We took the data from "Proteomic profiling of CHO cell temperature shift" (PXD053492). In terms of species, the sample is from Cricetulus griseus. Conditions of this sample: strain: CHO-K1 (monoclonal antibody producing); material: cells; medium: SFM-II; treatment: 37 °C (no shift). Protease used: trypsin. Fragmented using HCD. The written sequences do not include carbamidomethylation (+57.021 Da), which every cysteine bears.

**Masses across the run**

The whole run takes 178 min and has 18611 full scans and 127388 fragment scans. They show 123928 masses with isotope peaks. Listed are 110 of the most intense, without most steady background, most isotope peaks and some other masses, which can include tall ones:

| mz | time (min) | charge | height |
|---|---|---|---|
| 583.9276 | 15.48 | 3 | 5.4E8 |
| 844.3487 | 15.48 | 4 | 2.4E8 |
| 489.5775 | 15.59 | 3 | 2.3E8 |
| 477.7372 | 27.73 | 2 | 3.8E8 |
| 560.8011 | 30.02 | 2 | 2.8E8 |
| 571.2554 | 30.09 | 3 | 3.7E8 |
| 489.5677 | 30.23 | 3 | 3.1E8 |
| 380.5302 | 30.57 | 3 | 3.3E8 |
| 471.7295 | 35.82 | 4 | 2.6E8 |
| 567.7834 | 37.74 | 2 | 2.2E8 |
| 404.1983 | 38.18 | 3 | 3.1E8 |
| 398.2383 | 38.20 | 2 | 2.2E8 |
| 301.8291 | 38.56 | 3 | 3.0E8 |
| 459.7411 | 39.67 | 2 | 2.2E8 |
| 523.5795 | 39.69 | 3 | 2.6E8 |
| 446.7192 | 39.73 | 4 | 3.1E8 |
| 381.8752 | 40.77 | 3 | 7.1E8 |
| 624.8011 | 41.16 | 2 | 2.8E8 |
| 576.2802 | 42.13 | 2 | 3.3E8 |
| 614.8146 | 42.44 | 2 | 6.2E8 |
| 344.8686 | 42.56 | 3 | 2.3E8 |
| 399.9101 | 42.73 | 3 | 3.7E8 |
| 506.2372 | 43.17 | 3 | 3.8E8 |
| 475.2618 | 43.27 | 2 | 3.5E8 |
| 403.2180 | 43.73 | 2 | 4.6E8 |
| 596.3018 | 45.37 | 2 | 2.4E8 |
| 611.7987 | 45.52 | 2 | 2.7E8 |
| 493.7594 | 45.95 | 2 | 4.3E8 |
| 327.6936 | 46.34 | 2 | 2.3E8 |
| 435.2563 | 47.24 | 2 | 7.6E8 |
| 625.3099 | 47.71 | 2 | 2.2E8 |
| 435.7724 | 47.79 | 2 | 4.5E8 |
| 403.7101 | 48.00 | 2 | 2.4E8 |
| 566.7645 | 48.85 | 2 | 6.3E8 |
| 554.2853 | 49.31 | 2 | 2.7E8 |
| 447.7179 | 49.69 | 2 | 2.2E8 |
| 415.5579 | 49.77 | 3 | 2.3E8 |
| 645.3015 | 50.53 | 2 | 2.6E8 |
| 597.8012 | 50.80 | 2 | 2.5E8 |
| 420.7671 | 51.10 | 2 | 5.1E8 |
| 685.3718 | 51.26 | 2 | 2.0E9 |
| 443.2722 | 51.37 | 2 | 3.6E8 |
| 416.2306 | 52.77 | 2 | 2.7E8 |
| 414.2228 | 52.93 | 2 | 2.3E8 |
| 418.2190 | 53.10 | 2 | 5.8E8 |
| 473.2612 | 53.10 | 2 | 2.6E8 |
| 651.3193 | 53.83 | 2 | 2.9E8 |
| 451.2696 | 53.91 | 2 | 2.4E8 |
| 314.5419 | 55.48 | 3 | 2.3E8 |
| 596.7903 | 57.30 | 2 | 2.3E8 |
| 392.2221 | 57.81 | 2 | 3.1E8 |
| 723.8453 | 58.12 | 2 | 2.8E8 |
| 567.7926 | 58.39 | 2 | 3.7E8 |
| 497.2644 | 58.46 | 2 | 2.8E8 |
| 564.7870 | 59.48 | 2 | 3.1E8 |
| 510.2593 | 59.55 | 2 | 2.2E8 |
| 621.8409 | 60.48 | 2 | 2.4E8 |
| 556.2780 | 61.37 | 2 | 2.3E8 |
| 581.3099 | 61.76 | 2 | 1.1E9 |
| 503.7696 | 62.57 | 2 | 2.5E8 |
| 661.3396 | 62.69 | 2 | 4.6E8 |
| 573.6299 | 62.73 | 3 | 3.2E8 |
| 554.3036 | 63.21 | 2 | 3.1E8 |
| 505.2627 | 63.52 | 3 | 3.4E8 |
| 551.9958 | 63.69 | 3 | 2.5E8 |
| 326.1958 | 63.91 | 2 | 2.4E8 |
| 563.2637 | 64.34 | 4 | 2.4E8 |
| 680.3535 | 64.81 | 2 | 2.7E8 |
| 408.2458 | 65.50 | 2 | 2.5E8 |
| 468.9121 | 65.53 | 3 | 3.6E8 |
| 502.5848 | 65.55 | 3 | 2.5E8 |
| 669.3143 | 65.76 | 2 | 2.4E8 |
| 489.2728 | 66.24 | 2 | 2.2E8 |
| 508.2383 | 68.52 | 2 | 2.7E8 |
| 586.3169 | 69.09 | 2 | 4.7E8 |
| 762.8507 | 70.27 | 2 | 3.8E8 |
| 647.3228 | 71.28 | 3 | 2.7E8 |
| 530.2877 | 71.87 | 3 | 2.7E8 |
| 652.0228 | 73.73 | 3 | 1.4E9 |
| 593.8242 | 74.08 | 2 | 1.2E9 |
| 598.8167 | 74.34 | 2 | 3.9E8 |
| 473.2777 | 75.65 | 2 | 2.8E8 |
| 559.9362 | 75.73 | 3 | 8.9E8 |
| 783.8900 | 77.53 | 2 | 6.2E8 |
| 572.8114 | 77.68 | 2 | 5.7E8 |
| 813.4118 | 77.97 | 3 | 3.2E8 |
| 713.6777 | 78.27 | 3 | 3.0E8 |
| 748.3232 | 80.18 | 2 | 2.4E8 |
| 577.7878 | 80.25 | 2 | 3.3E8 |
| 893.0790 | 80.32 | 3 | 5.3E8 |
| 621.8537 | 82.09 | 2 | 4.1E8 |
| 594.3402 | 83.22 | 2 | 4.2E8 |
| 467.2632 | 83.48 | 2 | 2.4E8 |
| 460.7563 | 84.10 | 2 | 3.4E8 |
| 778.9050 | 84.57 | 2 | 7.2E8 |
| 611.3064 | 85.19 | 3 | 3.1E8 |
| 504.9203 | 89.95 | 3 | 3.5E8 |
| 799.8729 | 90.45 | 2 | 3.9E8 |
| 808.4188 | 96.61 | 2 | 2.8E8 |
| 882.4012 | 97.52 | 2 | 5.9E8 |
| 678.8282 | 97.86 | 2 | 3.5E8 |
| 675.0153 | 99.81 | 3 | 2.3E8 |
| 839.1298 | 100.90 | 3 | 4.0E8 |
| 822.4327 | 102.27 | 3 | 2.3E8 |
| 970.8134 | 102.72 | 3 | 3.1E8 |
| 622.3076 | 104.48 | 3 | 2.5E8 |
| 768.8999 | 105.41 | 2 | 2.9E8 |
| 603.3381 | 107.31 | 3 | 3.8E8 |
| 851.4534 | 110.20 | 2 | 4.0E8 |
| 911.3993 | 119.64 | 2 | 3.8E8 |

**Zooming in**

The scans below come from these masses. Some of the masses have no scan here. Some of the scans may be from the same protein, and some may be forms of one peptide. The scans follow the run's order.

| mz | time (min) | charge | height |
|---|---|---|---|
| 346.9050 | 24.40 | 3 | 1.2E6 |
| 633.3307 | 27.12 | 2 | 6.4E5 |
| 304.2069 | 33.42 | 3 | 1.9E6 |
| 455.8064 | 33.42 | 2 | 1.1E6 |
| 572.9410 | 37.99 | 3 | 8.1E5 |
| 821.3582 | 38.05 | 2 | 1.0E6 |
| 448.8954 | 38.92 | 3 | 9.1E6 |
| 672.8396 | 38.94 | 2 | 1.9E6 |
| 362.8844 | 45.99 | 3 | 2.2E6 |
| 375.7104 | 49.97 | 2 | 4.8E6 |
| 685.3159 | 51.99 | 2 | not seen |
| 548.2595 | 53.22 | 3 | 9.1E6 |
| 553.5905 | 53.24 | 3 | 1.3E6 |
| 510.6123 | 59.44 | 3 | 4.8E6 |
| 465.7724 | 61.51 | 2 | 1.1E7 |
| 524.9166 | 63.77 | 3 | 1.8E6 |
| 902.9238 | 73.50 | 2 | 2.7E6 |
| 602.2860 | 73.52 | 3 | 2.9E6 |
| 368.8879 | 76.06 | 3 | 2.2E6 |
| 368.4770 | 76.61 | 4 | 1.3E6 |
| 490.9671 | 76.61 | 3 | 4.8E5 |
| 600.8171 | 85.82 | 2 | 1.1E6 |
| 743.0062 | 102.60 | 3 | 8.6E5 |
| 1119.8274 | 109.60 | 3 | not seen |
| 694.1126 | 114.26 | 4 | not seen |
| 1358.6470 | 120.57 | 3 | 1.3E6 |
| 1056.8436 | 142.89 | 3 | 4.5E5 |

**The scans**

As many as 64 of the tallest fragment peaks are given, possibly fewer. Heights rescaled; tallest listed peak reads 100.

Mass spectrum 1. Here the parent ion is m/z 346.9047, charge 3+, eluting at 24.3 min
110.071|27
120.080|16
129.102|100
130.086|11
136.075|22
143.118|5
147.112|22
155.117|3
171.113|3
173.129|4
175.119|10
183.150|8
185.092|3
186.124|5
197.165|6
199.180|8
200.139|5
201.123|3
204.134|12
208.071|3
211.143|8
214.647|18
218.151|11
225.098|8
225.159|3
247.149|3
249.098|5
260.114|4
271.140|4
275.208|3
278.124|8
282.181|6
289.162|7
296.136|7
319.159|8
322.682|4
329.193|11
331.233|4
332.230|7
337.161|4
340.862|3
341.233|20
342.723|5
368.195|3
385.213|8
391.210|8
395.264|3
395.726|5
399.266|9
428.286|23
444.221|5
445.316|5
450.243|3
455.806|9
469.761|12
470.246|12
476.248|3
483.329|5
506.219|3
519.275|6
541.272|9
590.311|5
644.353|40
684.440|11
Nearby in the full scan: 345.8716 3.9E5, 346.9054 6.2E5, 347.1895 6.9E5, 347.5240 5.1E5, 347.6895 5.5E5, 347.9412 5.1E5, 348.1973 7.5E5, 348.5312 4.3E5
Assignment: KLLGAKPLAK
Reliability: 99%
Not ruled out: nothing close
What each peak is: 147.112 y1; 218.151 y2; 331.233 y3; 428.286 y4; 214.647 y4²⁺; 684.440 y7; 342.723 y7²⁺; 399.266 y8²⁺; 455.806 y9²⁺; 483.329 b5; 129.102 y1-H2O; 130.086 y1-NH3; 200.139 y2-H2O; 201.123 y2-NH3; 225.159 b2-NH3; 395.264 b4-NH3; 341.233 precursor-NH3³⁺; 282.181 int PLA

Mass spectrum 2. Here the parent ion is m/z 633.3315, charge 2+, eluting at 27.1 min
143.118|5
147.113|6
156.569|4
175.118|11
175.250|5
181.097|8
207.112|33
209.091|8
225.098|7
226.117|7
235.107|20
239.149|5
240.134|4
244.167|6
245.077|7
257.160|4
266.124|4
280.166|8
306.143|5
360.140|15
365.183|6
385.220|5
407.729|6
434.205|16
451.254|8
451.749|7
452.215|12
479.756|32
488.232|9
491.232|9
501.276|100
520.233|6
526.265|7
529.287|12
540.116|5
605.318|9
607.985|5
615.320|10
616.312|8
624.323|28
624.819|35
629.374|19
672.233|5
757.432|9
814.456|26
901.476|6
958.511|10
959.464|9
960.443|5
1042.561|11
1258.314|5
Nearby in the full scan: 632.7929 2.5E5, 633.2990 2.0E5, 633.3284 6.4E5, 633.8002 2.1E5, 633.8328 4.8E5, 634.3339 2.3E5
Assignment: [Gln->pyro-Glu]-QPVGSGQKPQTR
Reliability: 99%
Not ruled out: nothing close
What each peak is: 175.118 y1; 501.276 y4; 629.374 y5; 757.432 y6; 814.456 y7; 407.729 y7²⁺; 901.476 y8; 451.254 y8²⁺; 958.511 y9; 479.756 y9²⁺; 529.287 y10²⁺; 209.091 b2; 365.183 b4; 452.215 b5; 434.205 b5-H2O; 491.232 b6-H2O; 181.097 a2; 280.166 a3; 624.323 precursor-H2O²⁺; 624.819 precursor-NH3²⁺; 226.117 int PQ; 257.160 int QK; 526.265 int PVGSGQ

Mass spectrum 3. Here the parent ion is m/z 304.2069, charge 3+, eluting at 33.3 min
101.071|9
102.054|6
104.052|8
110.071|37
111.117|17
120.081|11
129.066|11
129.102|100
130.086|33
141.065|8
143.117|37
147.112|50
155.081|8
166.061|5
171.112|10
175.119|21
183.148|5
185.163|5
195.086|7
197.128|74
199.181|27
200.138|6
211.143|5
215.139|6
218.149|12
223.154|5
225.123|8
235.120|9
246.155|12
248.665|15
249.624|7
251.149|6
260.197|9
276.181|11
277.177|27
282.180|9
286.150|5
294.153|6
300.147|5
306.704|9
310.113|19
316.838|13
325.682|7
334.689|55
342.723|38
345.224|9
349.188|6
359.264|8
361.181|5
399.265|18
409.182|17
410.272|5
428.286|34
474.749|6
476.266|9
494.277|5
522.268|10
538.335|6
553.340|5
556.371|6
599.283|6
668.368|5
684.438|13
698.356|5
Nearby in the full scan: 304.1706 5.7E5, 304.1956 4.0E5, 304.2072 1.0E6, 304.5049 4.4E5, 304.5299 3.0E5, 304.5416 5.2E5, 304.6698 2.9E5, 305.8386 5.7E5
Compared with scan 1, this peptide measures about 128.09 Da lighter. The peaks in common include that scan's y1, y2, y4, y7, y7²⁺ and y8²⁺.
Assignment: LLGAKPLAK
Reliability: 99%
Not ruled out: nothing close
What each peak is: 147.112 y1; 218.149 y2; 428.286 y4; 684.438 y7; 342.723 y7²⁺; 399.265 y8²⁺; 129.102 y1-H2O; 130.086 y1-NH3; 200.138 y2-H2O; 410.272 y4-H2O; 282.180 b6-NH3²⁺; 199.181 a2

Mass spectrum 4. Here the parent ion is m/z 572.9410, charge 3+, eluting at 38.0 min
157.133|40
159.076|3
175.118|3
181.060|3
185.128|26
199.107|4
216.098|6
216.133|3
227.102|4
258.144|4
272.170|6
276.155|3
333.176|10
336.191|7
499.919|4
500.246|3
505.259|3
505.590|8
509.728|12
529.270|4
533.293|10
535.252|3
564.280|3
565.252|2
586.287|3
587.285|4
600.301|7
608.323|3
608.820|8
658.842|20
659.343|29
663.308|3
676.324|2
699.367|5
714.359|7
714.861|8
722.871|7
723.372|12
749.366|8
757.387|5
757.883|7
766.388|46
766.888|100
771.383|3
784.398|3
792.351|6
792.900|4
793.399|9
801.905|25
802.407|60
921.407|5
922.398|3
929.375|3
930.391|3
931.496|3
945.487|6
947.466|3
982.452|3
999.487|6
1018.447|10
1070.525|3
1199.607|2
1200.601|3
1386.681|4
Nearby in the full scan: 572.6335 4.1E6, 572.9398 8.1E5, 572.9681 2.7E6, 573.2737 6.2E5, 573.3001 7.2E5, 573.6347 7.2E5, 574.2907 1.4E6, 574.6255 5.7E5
Assignment: IDKNEVPEEQEQMK
Reliability: 90%
Not ruled out: nothing close
What each peak is: 535.252 y4; 663.308 y5; 792.351 y6; 921.407 y7; 1018.447 y8; 509.728 y8²⁺; 600.301 b5; 699.367 b6
Likely interfering peptide: LASQTNRPVTDSLGEK/3 at m/z 572.63, with 185.128 b2; 276.155 y2; 333.176 y3; 533.293 y5; 749.366 y7; 945.487 y9

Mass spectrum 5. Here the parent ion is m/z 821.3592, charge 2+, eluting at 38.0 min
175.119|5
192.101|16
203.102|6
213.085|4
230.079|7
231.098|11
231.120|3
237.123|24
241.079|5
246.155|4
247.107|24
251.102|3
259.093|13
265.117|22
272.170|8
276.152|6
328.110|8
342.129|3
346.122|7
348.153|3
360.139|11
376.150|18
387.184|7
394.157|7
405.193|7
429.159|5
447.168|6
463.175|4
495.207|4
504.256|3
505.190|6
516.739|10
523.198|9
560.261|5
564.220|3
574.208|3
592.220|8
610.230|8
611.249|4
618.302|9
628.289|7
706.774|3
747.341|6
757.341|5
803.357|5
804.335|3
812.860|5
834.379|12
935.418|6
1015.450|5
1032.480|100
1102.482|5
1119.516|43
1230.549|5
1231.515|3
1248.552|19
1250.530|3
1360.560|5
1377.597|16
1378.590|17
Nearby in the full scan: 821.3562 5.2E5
Assignment: YTEESPTSENVEEK
Reliability: 99%
Not ruled out: nothing close
What each peak is: 276.152 y2; 405.193 y3; 504.256 y4; 618.302 y5; 747.341 y6; 834.379 y7; 935.418 y8; 1032.480 y9; 516.739 y9²⁺; 1119.516 y10; 560.261 y10²⁺; 1248.552 y11; 1377.597 y12; 265.117 b2; 394.157 b3; 523.198 b4; 610.230 b5; 387.184 y3-H2O; 1015.450 y9-NH3; 1102.482 y10-NH3; 1230.549 y11-H2O; 1231.515 y11-NH3; 1360.560 y12-NH3; 247.107 b2-H2O; 376.150 b3-H2O; 505.190 b4-H2O; 592.220 b5-H2O; 237.123 a2; 328.110 int EES-H2O; 346.122 int EES; 360.139 int TEE; 447.168 int TEES; 628.289 int PTSENV; 1378.590 y12 M+1

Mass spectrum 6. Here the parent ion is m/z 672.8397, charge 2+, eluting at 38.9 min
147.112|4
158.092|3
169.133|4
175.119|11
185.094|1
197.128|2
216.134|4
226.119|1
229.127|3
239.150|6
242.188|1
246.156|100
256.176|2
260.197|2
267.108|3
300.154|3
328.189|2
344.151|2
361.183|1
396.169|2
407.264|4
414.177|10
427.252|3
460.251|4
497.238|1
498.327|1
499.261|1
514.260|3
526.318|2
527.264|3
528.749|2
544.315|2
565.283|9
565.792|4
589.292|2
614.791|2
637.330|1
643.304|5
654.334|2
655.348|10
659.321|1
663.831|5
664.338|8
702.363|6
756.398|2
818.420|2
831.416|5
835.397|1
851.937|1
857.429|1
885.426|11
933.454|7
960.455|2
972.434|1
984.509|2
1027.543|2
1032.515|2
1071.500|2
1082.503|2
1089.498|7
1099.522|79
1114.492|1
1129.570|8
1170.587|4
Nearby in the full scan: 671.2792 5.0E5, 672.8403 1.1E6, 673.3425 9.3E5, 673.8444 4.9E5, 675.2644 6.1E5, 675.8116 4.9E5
Assignment: VREEEIEVDAR
Reliability: 99%
Not ruled out: nothing close
What each peak is: 175.119 y1; 246.156 y2; 361.183 y3; 460.251 y4; 589.292 y5; 831.416 y7; 960.455 y8; 1089.498 y9; 256.176 b2; 514.260 b4; 643.304 b5; 756.398 b6; 885.426 b7; 984.509 b8; 1099.522 b9; 158.092 y1-NH3; 229.127 y2-NH3; 344.151 y3-NH3; 1071.500 y9-H2O; 614.791 y10-NH3²⁺; 239.150 b2-NH3; 497.238 b4-NH3; 1082.503 b9-NH3; 857.429 a7; 663.831 precursor-H2O²⁺

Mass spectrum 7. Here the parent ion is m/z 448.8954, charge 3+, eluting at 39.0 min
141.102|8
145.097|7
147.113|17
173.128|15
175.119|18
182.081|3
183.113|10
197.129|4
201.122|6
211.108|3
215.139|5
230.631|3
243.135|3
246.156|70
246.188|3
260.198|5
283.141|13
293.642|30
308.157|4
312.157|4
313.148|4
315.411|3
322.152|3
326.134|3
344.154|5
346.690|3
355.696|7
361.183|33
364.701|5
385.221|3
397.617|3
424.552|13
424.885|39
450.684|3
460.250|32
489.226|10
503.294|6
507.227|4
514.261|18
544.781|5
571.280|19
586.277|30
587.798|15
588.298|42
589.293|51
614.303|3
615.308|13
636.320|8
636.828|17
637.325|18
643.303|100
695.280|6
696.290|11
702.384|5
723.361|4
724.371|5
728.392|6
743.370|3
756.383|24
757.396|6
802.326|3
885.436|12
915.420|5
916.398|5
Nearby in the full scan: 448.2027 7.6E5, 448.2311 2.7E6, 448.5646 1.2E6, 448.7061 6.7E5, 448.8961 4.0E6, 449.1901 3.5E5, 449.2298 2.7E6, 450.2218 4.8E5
The same neutral mass as scan 6, at another charge and at about the same time. Recurring here: that scan's b5, b6, b7, y1, y2, y3, y4 and y5.
Assignment: VREEEIEVDAR
Reliability: 99%
Not ruled out: nothing close
What each peak is: 175.119 y1; 246.156 y2; 361.183 y3; 460.250 y4; 230.631 y4²⁺; 589.293 y5; 702.384 y6; 385.221 b3; 514.261 b4; 643.303 b5; 322.152 b5²⁺; 756.383 b6; 885.436 b7; 344.154 y3-NH3; 571.280 y5-H2O; 614.303 y10-H2O²⁺; 313.148 b5-H2O²⁺; 615.308 a5; 728.392 a6; 215.139 int EI-CO; 243.135 int EI

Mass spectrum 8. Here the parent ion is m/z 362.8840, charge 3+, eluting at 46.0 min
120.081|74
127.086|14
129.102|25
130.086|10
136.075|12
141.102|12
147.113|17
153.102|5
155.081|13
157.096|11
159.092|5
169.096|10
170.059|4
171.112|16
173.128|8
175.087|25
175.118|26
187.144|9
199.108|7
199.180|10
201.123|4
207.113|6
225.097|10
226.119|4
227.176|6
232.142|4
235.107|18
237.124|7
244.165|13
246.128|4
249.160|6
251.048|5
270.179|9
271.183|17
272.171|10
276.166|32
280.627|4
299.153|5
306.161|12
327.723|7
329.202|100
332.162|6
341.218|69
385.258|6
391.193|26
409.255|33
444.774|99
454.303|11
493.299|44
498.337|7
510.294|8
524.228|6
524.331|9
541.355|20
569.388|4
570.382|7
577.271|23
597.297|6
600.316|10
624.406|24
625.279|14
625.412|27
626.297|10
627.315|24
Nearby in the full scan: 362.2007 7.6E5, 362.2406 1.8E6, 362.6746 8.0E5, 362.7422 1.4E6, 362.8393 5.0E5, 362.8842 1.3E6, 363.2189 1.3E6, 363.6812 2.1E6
Assignment: TPAYIPIRR
Reliability: 99%
Not ruled out: nothing close
What each peak is: 175.118 y1; 541.355 y4; 271.183 y4²⁺; 327.723 y5²⁺; 409.255 y6²⁺; 444.774 y7²⁺; 493.299 y8²⁺; 329.202 y8³⁺; 199.108 b2; 524.331 y4-NH3; 171.112 a2; 332.162 int PAY; 136.075 imm. Y
Likely interfering peptide: VGIIPPK/2 at m/z 362.24, with 147.113 y1; 157.096 b2; 244.165 y2; 270.179 b3; 341.218 y3; 454.303 y4; 624.406 y6

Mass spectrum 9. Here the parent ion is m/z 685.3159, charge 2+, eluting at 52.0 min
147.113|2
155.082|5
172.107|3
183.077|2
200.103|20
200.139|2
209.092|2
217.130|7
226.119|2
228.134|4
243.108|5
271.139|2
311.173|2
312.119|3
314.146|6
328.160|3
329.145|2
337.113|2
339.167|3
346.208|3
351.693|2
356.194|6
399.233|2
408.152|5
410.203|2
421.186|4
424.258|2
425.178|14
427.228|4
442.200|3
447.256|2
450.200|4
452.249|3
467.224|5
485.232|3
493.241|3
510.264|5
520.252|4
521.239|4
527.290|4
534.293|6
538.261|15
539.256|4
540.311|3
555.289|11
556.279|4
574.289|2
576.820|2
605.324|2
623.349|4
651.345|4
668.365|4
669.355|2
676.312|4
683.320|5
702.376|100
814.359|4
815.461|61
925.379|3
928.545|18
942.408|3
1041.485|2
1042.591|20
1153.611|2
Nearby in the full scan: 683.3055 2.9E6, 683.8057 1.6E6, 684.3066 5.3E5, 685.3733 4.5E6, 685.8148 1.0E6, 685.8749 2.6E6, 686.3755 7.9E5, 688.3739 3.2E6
Assignment: QAEVQMYVCNK
Reliability: 99%
Not ruled out: nothing close
What each peak is: 147.113 y1; 421.186 y3; 520.252 y4; 683.320 y5; 814.359 y6; 942.408 y7; 1041.485 y8; 521.239 y8²⁺; 200.103 b2; 329.145 b3; 556.279 b5; 925.379 y7-NH3; 183.077 b2-NH3; 312.119 b3-NH3; 410.203 b4-H2O; 538.261 b5-H2O; 172.107 a2; 676.312 precursor-H2O²⁺
Likely interfering peptide: GAAQNIIPASTGAAK/2 at m/z 685.37, with 328.160 b4; 346.208 y4; 447.256 y5; 555.289 b6; 605.324 y7; 702.376 y8; 815.461 y9; 928.545 y10; 1042.591 y11

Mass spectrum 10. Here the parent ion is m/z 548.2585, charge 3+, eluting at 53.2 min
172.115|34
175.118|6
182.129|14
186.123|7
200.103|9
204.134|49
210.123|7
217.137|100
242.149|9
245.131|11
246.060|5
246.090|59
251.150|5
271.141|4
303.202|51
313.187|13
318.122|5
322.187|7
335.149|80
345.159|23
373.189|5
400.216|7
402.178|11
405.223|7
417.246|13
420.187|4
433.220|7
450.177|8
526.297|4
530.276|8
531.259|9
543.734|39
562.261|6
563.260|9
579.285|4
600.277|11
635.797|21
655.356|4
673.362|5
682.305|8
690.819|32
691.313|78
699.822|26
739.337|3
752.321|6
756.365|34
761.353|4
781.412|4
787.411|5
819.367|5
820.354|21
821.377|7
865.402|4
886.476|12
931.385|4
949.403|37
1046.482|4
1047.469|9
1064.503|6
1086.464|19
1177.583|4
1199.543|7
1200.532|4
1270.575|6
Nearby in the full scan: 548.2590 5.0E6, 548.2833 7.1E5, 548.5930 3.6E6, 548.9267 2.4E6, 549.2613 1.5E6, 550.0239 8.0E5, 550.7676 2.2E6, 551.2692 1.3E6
Assignment: MLQALHEQEIDCR
Reliability: 95%
Not ruled out: nothing close
What each peak is: 175.118 y1; 335.149 y2; 450.177 y3; 563.260 y4; 820.354 y6; 949.403 y7; 1086.464 y8; 543.734 y8²⁺; 1199.543 y9; 600.277 y9²⁺; 1270.575 y10; 635.797 y10²⁺; 699.822 y11²⁺; 756.365 y12²⁺; 245.131 b2; 373.189 b3; 318.122 y2-NH3; 931.385 y7-H2O; 690.819 y11-H2O²⁺; 691.313 y11-NH3²⁺; 217.137 a2; 200.103 int QA; 242.149 int LQ; 251.150 int LH; 313.187 int LQA; 322.187 int ALH

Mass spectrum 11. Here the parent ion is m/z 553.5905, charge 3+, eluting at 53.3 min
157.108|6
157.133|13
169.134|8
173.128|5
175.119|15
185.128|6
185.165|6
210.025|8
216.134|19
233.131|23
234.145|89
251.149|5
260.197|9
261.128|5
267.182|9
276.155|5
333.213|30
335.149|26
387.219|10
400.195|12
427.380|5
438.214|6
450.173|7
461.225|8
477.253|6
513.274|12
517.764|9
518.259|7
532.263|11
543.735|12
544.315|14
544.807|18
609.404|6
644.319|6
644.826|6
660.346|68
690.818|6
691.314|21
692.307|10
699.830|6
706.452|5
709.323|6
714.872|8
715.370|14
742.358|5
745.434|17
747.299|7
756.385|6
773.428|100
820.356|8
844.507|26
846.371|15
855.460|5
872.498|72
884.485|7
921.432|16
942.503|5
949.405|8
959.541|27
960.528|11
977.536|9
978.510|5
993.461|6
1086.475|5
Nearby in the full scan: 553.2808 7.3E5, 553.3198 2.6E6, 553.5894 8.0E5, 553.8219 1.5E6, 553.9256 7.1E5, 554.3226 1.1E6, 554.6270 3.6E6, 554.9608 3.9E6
Relative to scan 10, the neutral mass is about 16.00 Da heavier. Shared peaks include that scan's y1, y2, y3, y6, y7, y8, y8²⁺ and y11²⁺. Shifted by that mass: scan 10's b2 to 261.128.
Assignment: M[Oxidation]LQALHEQEIDCR
Reliability: 99%
Not ruled out: nothing close
What each peak is: 175.119 y1; 335.149 y2; 450.173 y3; 692.307 y5; 820.356 y6; 949.405 y7; 1086.475 y8; 543.735 y8²⁺; 699.830 y11²⁺; 261.128 b2; 157.108 y1-H2O; 690.818 y11-H2O²⁺; 691.314 y11-NH3²⁺; 233.131 a2; 532.263 precursor-CH4SO³⁺
Likely interfering peptide: RQDLFIVSK/2 at m/z 553.32, with 234.145 y2; 333.213 y3; 400.195 b3; 660.346 b5; 706.452 y6; 773.428 b6; 872.498 b7

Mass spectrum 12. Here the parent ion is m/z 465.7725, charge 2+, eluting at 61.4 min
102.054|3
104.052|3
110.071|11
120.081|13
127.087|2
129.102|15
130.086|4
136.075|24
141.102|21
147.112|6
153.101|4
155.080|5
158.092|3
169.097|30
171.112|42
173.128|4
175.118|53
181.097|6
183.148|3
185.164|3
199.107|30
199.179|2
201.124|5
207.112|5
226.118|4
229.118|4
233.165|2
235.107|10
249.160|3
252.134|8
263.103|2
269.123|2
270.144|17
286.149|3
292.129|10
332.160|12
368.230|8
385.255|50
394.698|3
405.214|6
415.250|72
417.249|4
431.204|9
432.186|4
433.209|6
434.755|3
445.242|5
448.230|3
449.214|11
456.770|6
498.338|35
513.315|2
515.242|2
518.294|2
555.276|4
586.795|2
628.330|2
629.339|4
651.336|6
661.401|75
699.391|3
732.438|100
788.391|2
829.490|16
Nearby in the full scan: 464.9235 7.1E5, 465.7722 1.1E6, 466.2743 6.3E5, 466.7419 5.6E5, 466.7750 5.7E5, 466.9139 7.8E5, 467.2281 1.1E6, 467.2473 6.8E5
Compared with scan 8, this peptide measures about 156.10 Da lighter. Shared peaks include that scan's b2 and y1. Shifted by that mass, divided by the ion's charge: scan 8's y4 to 385.255 (y3 here), y8²⁺ to 415.250 (y7²⁺ here).
Assignment: TPAYIPIR
Reliability: 99%
Not ruled out: nothing close
What each peak is: 175.118 y1; 385.255 y3; 498.338 y4; 661.401 y5; 732.438 y6; 829.490 y7; 415.250 y7²⁺; 199.107 b2; 270.144 b3; 433.209 b4; 158.092 y1-NH3; 368.230 y3-NH3; 181.097 b2-H2O; 252.134 b3-H2O; 171.112 a2; 405.214 a4; 456.770 precursor-H2O²⁺; 141.102 int PA-CO; 169.097 int PA; 207.112 int AY-CO; 235.107 int AY; 332.160 int PAY; 445.242 int PAYI; 136.075 imm. Y

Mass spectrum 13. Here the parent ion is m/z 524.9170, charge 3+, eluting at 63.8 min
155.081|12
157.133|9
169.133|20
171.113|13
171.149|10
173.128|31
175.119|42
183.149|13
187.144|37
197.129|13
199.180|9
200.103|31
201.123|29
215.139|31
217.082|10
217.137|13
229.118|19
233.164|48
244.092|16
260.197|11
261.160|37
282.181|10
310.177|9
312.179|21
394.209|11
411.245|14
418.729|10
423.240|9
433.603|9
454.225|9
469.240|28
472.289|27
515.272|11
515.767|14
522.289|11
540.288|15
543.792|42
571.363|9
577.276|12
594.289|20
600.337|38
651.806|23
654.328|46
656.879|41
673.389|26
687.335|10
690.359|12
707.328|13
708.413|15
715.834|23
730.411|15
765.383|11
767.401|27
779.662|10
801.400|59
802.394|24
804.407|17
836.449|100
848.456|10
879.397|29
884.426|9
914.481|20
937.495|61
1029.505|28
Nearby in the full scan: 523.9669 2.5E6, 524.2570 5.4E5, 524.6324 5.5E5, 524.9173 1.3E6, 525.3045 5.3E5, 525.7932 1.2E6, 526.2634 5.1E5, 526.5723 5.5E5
Assignment: AAGADGTDLFNEVHR
Reliability: 99%
Not ruled out: nothing close
What each peak is: 175.119 y1; 312.179 y2; 411.245 y3; 540.288 y4; 654.328 y5; 801.400 y6; 914.481 y7; 1029.505 y8; 594.289 y10²⁺; 651.806 y11²⁺; 715.834 y13²⁺; 200.103 b3; 707.328 y13-NH3²⁺; 244.092 int GAD

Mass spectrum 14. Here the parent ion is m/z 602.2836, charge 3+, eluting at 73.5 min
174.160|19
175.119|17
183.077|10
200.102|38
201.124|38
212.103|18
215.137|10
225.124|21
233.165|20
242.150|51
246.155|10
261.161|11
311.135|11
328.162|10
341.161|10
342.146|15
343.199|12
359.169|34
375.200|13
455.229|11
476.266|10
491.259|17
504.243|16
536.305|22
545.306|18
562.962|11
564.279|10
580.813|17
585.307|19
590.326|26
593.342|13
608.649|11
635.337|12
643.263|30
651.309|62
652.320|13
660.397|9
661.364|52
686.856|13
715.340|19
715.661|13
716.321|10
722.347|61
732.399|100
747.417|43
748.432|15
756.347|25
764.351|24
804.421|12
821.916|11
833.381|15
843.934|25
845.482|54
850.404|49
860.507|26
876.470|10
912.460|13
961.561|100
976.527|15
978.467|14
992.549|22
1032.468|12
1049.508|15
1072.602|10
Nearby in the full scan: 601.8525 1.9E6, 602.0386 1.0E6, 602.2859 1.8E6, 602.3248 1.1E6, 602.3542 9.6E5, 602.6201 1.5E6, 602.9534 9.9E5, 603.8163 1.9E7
Assignment: AQQEDAIAQQAFEEAR
Reliability: 99%
Not ruled out: nothing close
What each peak is: 175.119 y1; 246.155 y2; 375.200 y3; 504.243 y4; 651.309 y5; 722.347 y6; 850.404 y7; 978.467 y8; 1049.508 y9; 200.102 b2; 328.162 b3; 643.263 b6; 756.347 b7; 833.381 y7-NH3; 1032.468 y9-NH3; 183.077 b2-NH3; 311.135 b3-NH3
Likely interfering peptide: NPFLAAVTTNR/2 at m/z 602.33, with 212.103 b2; 359.169 b3; 491.259 y4; 590.326 y5; 661.364 y6; 732.399 y7; 845.482 y8; 992.549 y9

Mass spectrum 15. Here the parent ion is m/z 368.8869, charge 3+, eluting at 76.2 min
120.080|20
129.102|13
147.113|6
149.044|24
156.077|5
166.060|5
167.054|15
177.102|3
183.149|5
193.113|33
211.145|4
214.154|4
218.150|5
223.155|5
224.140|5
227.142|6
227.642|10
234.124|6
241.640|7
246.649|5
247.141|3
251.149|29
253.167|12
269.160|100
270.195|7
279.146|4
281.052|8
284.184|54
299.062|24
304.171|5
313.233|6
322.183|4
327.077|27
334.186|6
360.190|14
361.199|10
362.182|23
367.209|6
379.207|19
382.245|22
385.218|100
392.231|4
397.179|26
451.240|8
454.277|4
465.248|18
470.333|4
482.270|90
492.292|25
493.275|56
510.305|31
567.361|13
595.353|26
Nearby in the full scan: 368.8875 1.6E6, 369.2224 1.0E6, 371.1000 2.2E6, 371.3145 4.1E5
Assignment: LRDPLQIHL
Reliability: 99%
Not ruled out: nothing close
What each peak is: 269.160 y2; 382.245 y3; 510.305 y4; 270.195 b2; 385.218 b3; 193.113 b3²⁺; 482.270 b4; 241.640 b4²⁺; 595.353 b5; 251.149 y2-H2O; 492.292 y4-H2O; 493.275 y4-NH3; 247.141 y4-NH3²⁺; 253.167 b2-NH3; 367.209 b3-H2O; 465.248 b4-NH3; 454.277 a4; 567.361 a5; 183.149 int PL-CO; 211.145 int PL; 379.207 int QIH

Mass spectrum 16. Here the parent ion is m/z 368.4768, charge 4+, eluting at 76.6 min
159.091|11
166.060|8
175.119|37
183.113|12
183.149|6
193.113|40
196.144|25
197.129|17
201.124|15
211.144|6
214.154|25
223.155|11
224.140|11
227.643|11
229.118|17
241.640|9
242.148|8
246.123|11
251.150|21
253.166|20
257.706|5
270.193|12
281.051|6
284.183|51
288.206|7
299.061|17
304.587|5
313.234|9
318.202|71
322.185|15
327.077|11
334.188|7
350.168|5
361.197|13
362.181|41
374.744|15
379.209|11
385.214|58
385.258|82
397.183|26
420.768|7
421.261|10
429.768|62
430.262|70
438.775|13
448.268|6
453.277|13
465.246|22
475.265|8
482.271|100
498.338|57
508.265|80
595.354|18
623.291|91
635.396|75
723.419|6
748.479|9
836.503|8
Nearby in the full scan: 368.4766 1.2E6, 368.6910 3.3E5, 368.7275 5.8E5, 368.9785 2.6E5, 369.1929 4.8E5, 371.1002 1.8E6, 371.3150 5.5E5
Compared with scan 15, this peptide measures about 366.24 Da heavier. Recurring here: scan 15's b2, b3, b3²⁺, b4, b4²⁺ and b5. Moved by the same mass: that scan's y2 to 635.396 (y5 here), y3 to 748.479 (y6 here).
Assignment: LRDPLQIHLPLR
Reliability: 99%
Not ruled out: nothing close
What each peak is: 175.119 y1; 288.206 y2; 385.258 y3; 498.338 y4; 635.396 y5; 318.202 y5²⁺; 748.479 y6; 374.744 y6²⁺; 438.775 y7²⁺; 453.277 y11³⁺; 270.193 b2; 385.214 b3; 193.113 b3²⁺; 482.271 b4; 241.640 b4²⁺; 595.354 b5; 723.419 b6; 836.503 b7; 430.262 y7-NH3²⁺; 253.166 b2-NH3; 465.246 b4-NH3; 183.149 int PL-CO; 211.144 int PL; 214.154 int LQ-CO; 223.155 int IH-CO; 242.148 int LQ; 251.150 int IH; 379.209 int QIH

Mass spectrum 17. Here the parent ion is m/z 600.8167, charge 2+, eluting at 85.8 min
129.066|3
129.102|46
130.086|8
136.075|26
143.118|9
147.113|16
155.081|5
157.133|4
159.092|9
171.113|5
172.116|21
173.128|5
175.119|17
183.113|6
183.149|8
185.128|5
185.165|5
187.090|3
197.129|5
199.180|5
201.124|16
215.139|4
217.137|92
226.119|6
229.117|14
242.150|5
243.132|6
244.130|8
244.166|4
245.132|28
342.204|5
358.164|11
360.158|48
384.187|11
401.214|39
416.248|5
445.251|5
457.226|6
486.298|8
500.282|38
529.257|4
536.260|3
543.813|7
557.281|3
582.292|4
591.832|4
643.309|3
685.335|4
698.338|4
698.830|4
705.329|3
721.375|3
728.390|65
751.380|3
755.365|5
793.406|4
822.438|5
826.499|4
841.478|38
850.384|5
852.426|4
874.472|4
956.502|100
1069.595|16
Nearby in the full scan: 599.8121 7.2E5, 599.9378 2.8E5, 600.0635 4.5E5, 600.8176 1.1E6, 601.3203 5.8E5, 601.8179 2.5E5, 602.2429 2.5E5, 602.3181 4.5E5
Assignment: MLDLEVVPER
Reliability: 99%
Not ruled out: nothing close
What each peak is: 175.119 y1; 401.214 y3; 500.282 y4; 728.390 y6; 841.478 y7; 956.502 y8; 1069.595 y9; 245.132 b2; 360.158 b3; 384.187 y3-NH3; 217.137 a2; 197.129 int VP; 201.124 int LD-CO; 215.139 int LE-CO; 229.117 int LD; 243.132 int LE; 342.204 int LDL; 358.164 int DLE; 457.226 int DLEV

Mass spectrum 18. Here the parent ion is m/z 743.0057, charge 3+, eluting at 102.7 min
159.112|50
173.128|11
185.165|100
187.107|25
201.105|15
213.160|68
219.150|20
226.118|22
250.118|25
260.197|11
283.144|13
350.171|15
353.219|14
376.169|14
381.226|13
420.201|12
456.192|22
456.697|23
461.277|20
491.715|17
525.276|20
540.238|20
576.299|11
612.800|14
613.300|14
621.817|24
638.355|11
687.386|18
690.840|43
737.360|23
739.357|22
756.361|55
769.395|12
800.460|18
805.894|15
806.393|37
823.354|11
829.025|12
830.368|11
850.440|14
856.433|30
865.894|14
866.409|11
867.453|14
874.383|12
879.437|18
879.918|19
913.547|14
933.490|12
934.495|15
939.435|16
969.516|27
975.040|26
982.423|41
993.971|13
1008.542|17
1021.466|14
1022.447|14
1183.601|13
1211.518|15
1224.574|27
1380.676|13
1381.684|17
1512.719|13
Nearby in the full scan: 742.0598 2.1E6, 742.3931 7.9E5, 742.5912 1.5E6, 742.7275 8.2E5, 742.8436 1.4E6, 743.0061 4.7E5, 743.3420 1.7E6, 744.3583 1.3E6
Assignment: SVYFGDSCQDVLSMLGSPHK
Reliability: 99%
Not ruled out: nothing close
What each peak is: 381.226 y3; 525.276 y5; 638.355 y6; 769.395 y7; 856.433 y8; 969.516 y9; 1183.601 y11; 865.894 y16²⁺; 939.435 y17²⁺; 187.107 b2; 350.171 b3; 226.118 y4-NH3²⁺; 420.201 y8-NH3²⁺; 159.112 a2

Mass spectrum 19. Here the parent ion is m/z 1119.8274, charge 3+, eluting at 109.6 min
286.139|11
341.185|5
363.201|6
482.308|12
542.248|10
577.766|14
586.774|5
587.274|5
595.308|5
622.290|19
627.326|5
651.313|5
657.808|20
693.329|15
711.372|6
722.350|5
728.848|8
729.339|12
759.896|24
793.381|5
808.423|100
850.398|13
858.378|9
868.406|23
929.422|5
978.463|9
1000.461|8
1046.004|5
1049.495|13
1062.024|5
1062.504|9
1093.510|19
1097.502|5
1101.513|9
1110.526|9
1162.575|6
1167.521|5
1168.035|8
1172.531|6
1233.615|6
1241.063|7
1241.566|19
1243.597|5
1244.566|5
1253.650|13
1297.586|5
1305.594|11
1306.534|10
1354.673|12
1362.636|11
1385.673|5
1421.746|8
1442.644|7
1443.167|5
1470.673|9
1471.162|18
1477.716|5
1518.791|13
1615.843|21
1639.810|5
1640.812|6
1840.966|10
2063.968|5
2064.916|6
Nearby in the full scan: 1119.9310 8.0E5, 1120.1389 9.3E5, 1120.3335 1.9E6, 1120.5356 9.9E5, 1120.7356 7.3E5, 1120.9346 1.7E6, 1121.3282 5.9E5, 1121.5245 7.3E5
Relative to scan 14, this peptide measures about 1552.63 Da heavier. Shared peaks include that scan's y5, y6, y7, y8 and y9.
Assignment: LDGMGCLEFDEERAQQ[Deamidated]EDAIAQQAFEEAR
Reliability: 50%
Not ruled out: LDGMGCLEFDEERAQ[Deamidated]QEDAIAQQAFEEAR (45%)
Localization is not certain.
What each peak is for the leading candidate: 651.313 y5; 722.350 y6; 850.398 y7; 978.463 y8; 1049.495 y9; 1162.575 y10; 1233.615 y11; 1477.716 y13; 1046.004 y18²⁺; 1110.526 y19²⁺; 1168.035 y20²⁺; 1241.566 y21²⁺; 1362.636 y23²⁺; 1442.644 y24²⁺; 1471.162 y25²⁺; 286.139 b3; 1101.513 y19-H2O²⁺; 1297.586 y22-NH3²⁺

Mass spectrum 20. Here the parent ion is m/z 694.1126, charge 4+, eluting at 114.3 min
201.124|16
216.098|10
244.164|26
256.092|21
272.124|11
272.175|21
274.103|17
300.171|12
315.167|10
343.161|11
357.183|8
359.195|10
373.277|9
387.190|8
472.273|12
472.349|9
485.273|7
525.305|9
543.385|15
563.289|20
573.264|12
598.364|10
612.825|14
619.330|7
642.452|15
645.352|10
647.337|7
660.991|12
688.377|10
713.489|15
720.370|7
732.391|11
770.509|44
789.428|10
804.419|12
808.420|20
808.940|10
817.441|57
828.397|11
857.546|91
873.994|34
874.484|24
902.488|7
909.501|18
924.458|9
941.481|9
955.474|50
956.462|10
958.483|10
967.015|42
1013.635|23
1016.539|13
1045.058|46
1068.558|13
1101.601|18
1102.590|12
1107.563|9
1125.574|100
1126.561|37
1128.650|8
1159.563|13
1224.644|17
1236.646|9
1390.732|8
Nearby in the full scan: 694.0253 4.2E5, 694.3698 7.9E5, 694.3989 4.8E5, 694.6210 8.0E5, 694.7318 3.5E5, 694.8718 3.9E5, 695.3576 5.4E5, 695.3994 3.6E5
Assignment: none found
A peptide near this m/z would explain some peaks: KGEPITVDDLGVSGAVAVLLK/3 at m/z 694.40, with 315.167 b3; 472.349 y4; 525.305 b5; 543.385 y5; 642.452 y6; 713.489 y7; 770.509 y8; 857.546 y9; 955.474 b9; 1013.635 y11; 1068.558 b10; 1125.574 b11; 1224.644 b12

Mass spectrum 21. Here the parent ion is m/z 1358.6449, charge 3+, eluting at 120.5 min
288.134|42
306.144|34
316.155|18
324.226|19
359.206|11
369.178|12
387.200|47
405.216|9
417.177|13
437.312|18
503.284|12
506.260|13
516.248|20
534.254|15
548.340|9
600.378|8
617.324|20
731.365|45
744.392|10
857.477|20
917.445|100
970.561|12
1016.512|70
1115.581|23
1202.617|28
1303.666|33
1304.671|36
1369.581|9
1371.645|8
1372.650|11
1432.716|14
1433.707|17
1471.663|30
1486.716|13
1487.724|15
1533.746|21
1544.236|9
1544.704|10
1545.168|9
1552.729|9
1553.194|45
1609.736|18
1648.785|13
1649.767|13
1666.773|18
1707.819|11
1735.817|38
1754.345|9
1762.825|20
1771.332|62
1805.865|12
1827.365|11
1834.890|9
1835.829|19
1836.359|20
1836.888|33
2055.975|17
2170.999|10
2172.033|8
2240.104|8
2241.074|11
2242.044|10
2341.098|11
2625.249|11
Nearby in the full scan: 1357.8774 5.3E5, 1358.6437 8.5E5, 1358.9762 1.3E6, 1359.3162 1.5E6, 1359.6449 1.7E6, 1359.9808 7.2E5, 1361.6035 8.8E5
Assignment: AFSVEPLLIYPTHYTGDDGYVSDTETSVVWNNEQVK
Reliability: 99%
Not ruled out: nothing close
What each peak is: 503.284 y4; 617.324 y5; 731.365 y6; 917.445 y7; 1016.512 y8; 1115.581 y9; 1202.617 y10; 1303.666 y11; 1432.716 y12; 1533.746 y13; 1648.785 y14; 1735.817 y15; 1834.890 y16; 306.144 b3; 405.216 b4; 534.254 b5; 744.392 b7; 857.477 b8; 970.561 b9; 288.134 b3-H2O; 387.200 b4-H2O; 516.248 b5-H2O; 506.260 a5; 324.226 int PLL; 437.312 int PLLI; 600.378 int PLLIY; 1304.671 y11 M+1

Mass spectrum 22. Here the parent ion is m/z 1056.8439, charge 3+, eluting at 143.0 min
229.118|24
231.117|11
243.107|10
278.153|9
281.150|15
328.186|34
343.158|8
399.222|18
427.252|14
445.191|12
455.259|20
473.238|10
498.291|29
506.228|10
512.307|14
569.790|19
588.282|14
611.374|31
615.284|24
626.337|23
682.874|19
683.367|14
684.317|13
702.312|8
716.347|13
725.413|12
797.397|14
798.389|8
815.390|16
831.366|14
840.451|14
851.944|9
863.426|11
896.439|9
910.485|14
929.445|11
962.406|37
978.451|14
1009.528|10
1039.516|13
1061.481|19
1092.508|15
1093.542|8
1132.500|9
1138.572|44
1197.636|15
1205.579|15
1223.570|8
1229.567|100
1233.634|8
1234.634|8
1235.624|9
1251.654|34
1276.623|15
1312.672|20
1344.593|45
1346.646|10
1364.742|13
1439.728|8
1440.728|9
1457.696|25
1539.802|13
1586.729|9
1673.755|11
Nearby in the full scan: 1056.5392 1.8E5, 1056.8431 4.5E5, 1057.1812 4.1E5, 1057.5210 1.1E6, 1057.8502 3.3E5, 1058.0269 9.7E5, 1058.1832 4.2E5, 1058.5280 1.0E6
Assignment: VINQPDQTLEILMSELDPAVMDQFYMK
Reliability: 99%
Not ruled out: nothing close
What each peak is: 278.153 y2; 588.282 y4; 716.347 y5; 831.366 y6; 962.406 y7; 1061.481 y8; 1132.500 y9; 1229.567 y10; 615.284 y10²⁺; 1344.593 y11; 1457.696 y12; 1586.729 y13; 1673.755 y14; 455.259 b4; 896.439 b8; 1009.528 b9; 1138.572 b10; 1251.654 b11; 1364.742 b12; 1233.634 b11-H2O; 1234.634 b11-NH3; 229.118 int LD; 231.117 int VM; 243.107 int NQ; 445.191 int SELD; 684.317 int PDQTLE

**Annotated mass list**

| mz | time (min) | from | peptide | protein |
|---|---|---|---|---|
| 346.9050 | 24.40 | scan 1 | KLLGAKPLAK | procollagen galactosyltransferase (A0A8C2MF20) |
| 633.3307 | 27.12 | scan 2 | [Gln->pyro-Glu]-QPVGSGQKPQTR | Nucleolar and coiled-body phosphoprotein 1-like isoform 1 (A0A061I786) |
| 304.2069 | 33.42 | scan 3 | LLGAKPLAK | procollagen galactosyltransferase (A0A8C2MF20) |
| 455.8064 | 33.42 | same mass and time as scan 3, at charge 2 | LLGAKPLAK | procollagen galactosyltransferase (A0A8C2MF20) |
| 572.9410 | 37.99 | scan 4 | IDKNEVPEEQEQMK | Agpat5 |
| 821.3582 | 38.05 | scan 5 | YTEESPTSENVEEK | Protein CTLA-2-beta (G3IGW0) |
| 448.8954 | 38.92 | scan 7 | VREEEIEVDAR | Nucleolar and coiled-body phosphoprotein 1-like isoform 1 (A0A061I786) |
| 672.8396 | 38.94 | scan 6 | VREEEIEVDAR | Nucleolar and coiled-body phosphoprotein 1-like isoform 1 (A0A061I786) |
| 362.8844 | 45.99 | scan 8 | TPAYIPIRR | procollagen galactosyltransferase (A0A8C2MF20) |
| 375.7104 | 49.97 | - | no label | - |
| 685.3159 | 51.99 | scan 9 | QAEVQMYVCNK | procollagen galactosyltransferase (A0A8C2MF20) |
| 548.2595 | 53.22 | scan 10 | MLQALHEQEIDCR | procollagen galactosyltransferase (A0A8C2MF20) |
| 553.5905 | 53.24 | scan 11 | M[Oxidation]LQALHEQEIDCR | procollagen galactosyltransferase (A0A8C2MF20) |
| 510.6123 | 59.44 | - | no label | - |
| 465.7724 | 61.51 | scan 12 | TPAYIPIR | procollagen galactosyltransferase (A0A8C2MF20) |
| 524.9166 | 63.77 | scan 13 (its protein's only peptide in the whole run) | AAGADGTDLFNEVHR | Cytochrome b5 reductase 4 (G3GTC5) (rests on one peptide) |
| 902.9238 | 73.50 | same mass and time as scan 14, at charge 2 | AQQEDAIAQQAFEEAR | UPF0183 protein C16orf70-like (G3HZJ9) |
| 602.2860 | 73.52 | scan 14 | AQQEDAIAQQAFEEAR | UPF0183 protein C16orf70-like (G3HZJ9) |
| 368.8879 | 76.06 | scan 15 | LRDPLQIHL | Mcu |
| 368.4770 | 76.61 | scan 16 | LRDPLQIHLPLR | Mcu |
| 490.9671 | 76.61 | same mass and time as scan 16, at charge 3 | LRDPLQIHLPLR | Mcu |
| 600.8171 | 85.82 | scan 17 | MLDLEVVPER | UPF0183 protein C16orf70-like (G3HZJ9) |
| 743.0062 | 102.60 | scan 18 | SVYFGDSCQDVLSMLGSPHK | UPF0183 protein C16orf70-like (G3HZJ9) |
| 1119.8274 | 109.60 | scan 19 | LDGMGCLEFDEERAQQ[Deamidated]EDAIAQQAFEEAR (site uncertain) | UPF0183 protein C16orf70-like (G3HZJ9) |
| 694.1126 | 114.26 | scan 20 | no label | - |
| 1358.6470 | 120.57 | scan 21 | AFSVEPLLIYPTHYTGDDGYVSDTETSVVWNNEQVK | procollagen galactosyltransferase (A0A8C2MF20) |
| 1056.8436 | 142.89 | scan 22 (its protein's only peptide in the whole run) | VINQPDQTLEILMSELDPAVMDQFYMK | Amd1 (rests on one peptide) |

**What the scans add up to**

- Scans 1, 3, 8, 9, 10, 11, 12 and 21: 7 peptides of procollagen galactosyltransferase (A0A8C2MF20). These scans cover residues 208-216, 269-279, 352-364, 502-511 and 542-577 of its 616 residues.
- Scans 2, 6 and 7: 2 peptides of Nucleolar and coiled-body phosphoprotein 1-like isoform 1 (H671_3g10210, A0A061I786). These scans cover residues 440-451 and 648-658 of its 719 residues.
- Scans 14, 17, 18 and 19: 4 peptides of UPF0183 protein C16orf70-like (I79_016505, G3HZJ9). These scans cover residues 64-92, 199-208 and 436-455 of its 620 residues.
- Scans 15 and 16: 2 peptides of Calcium uniporter protein (Mcu, A0A9J7EVL2). These scans cover residues 338-349 of its 355 residues.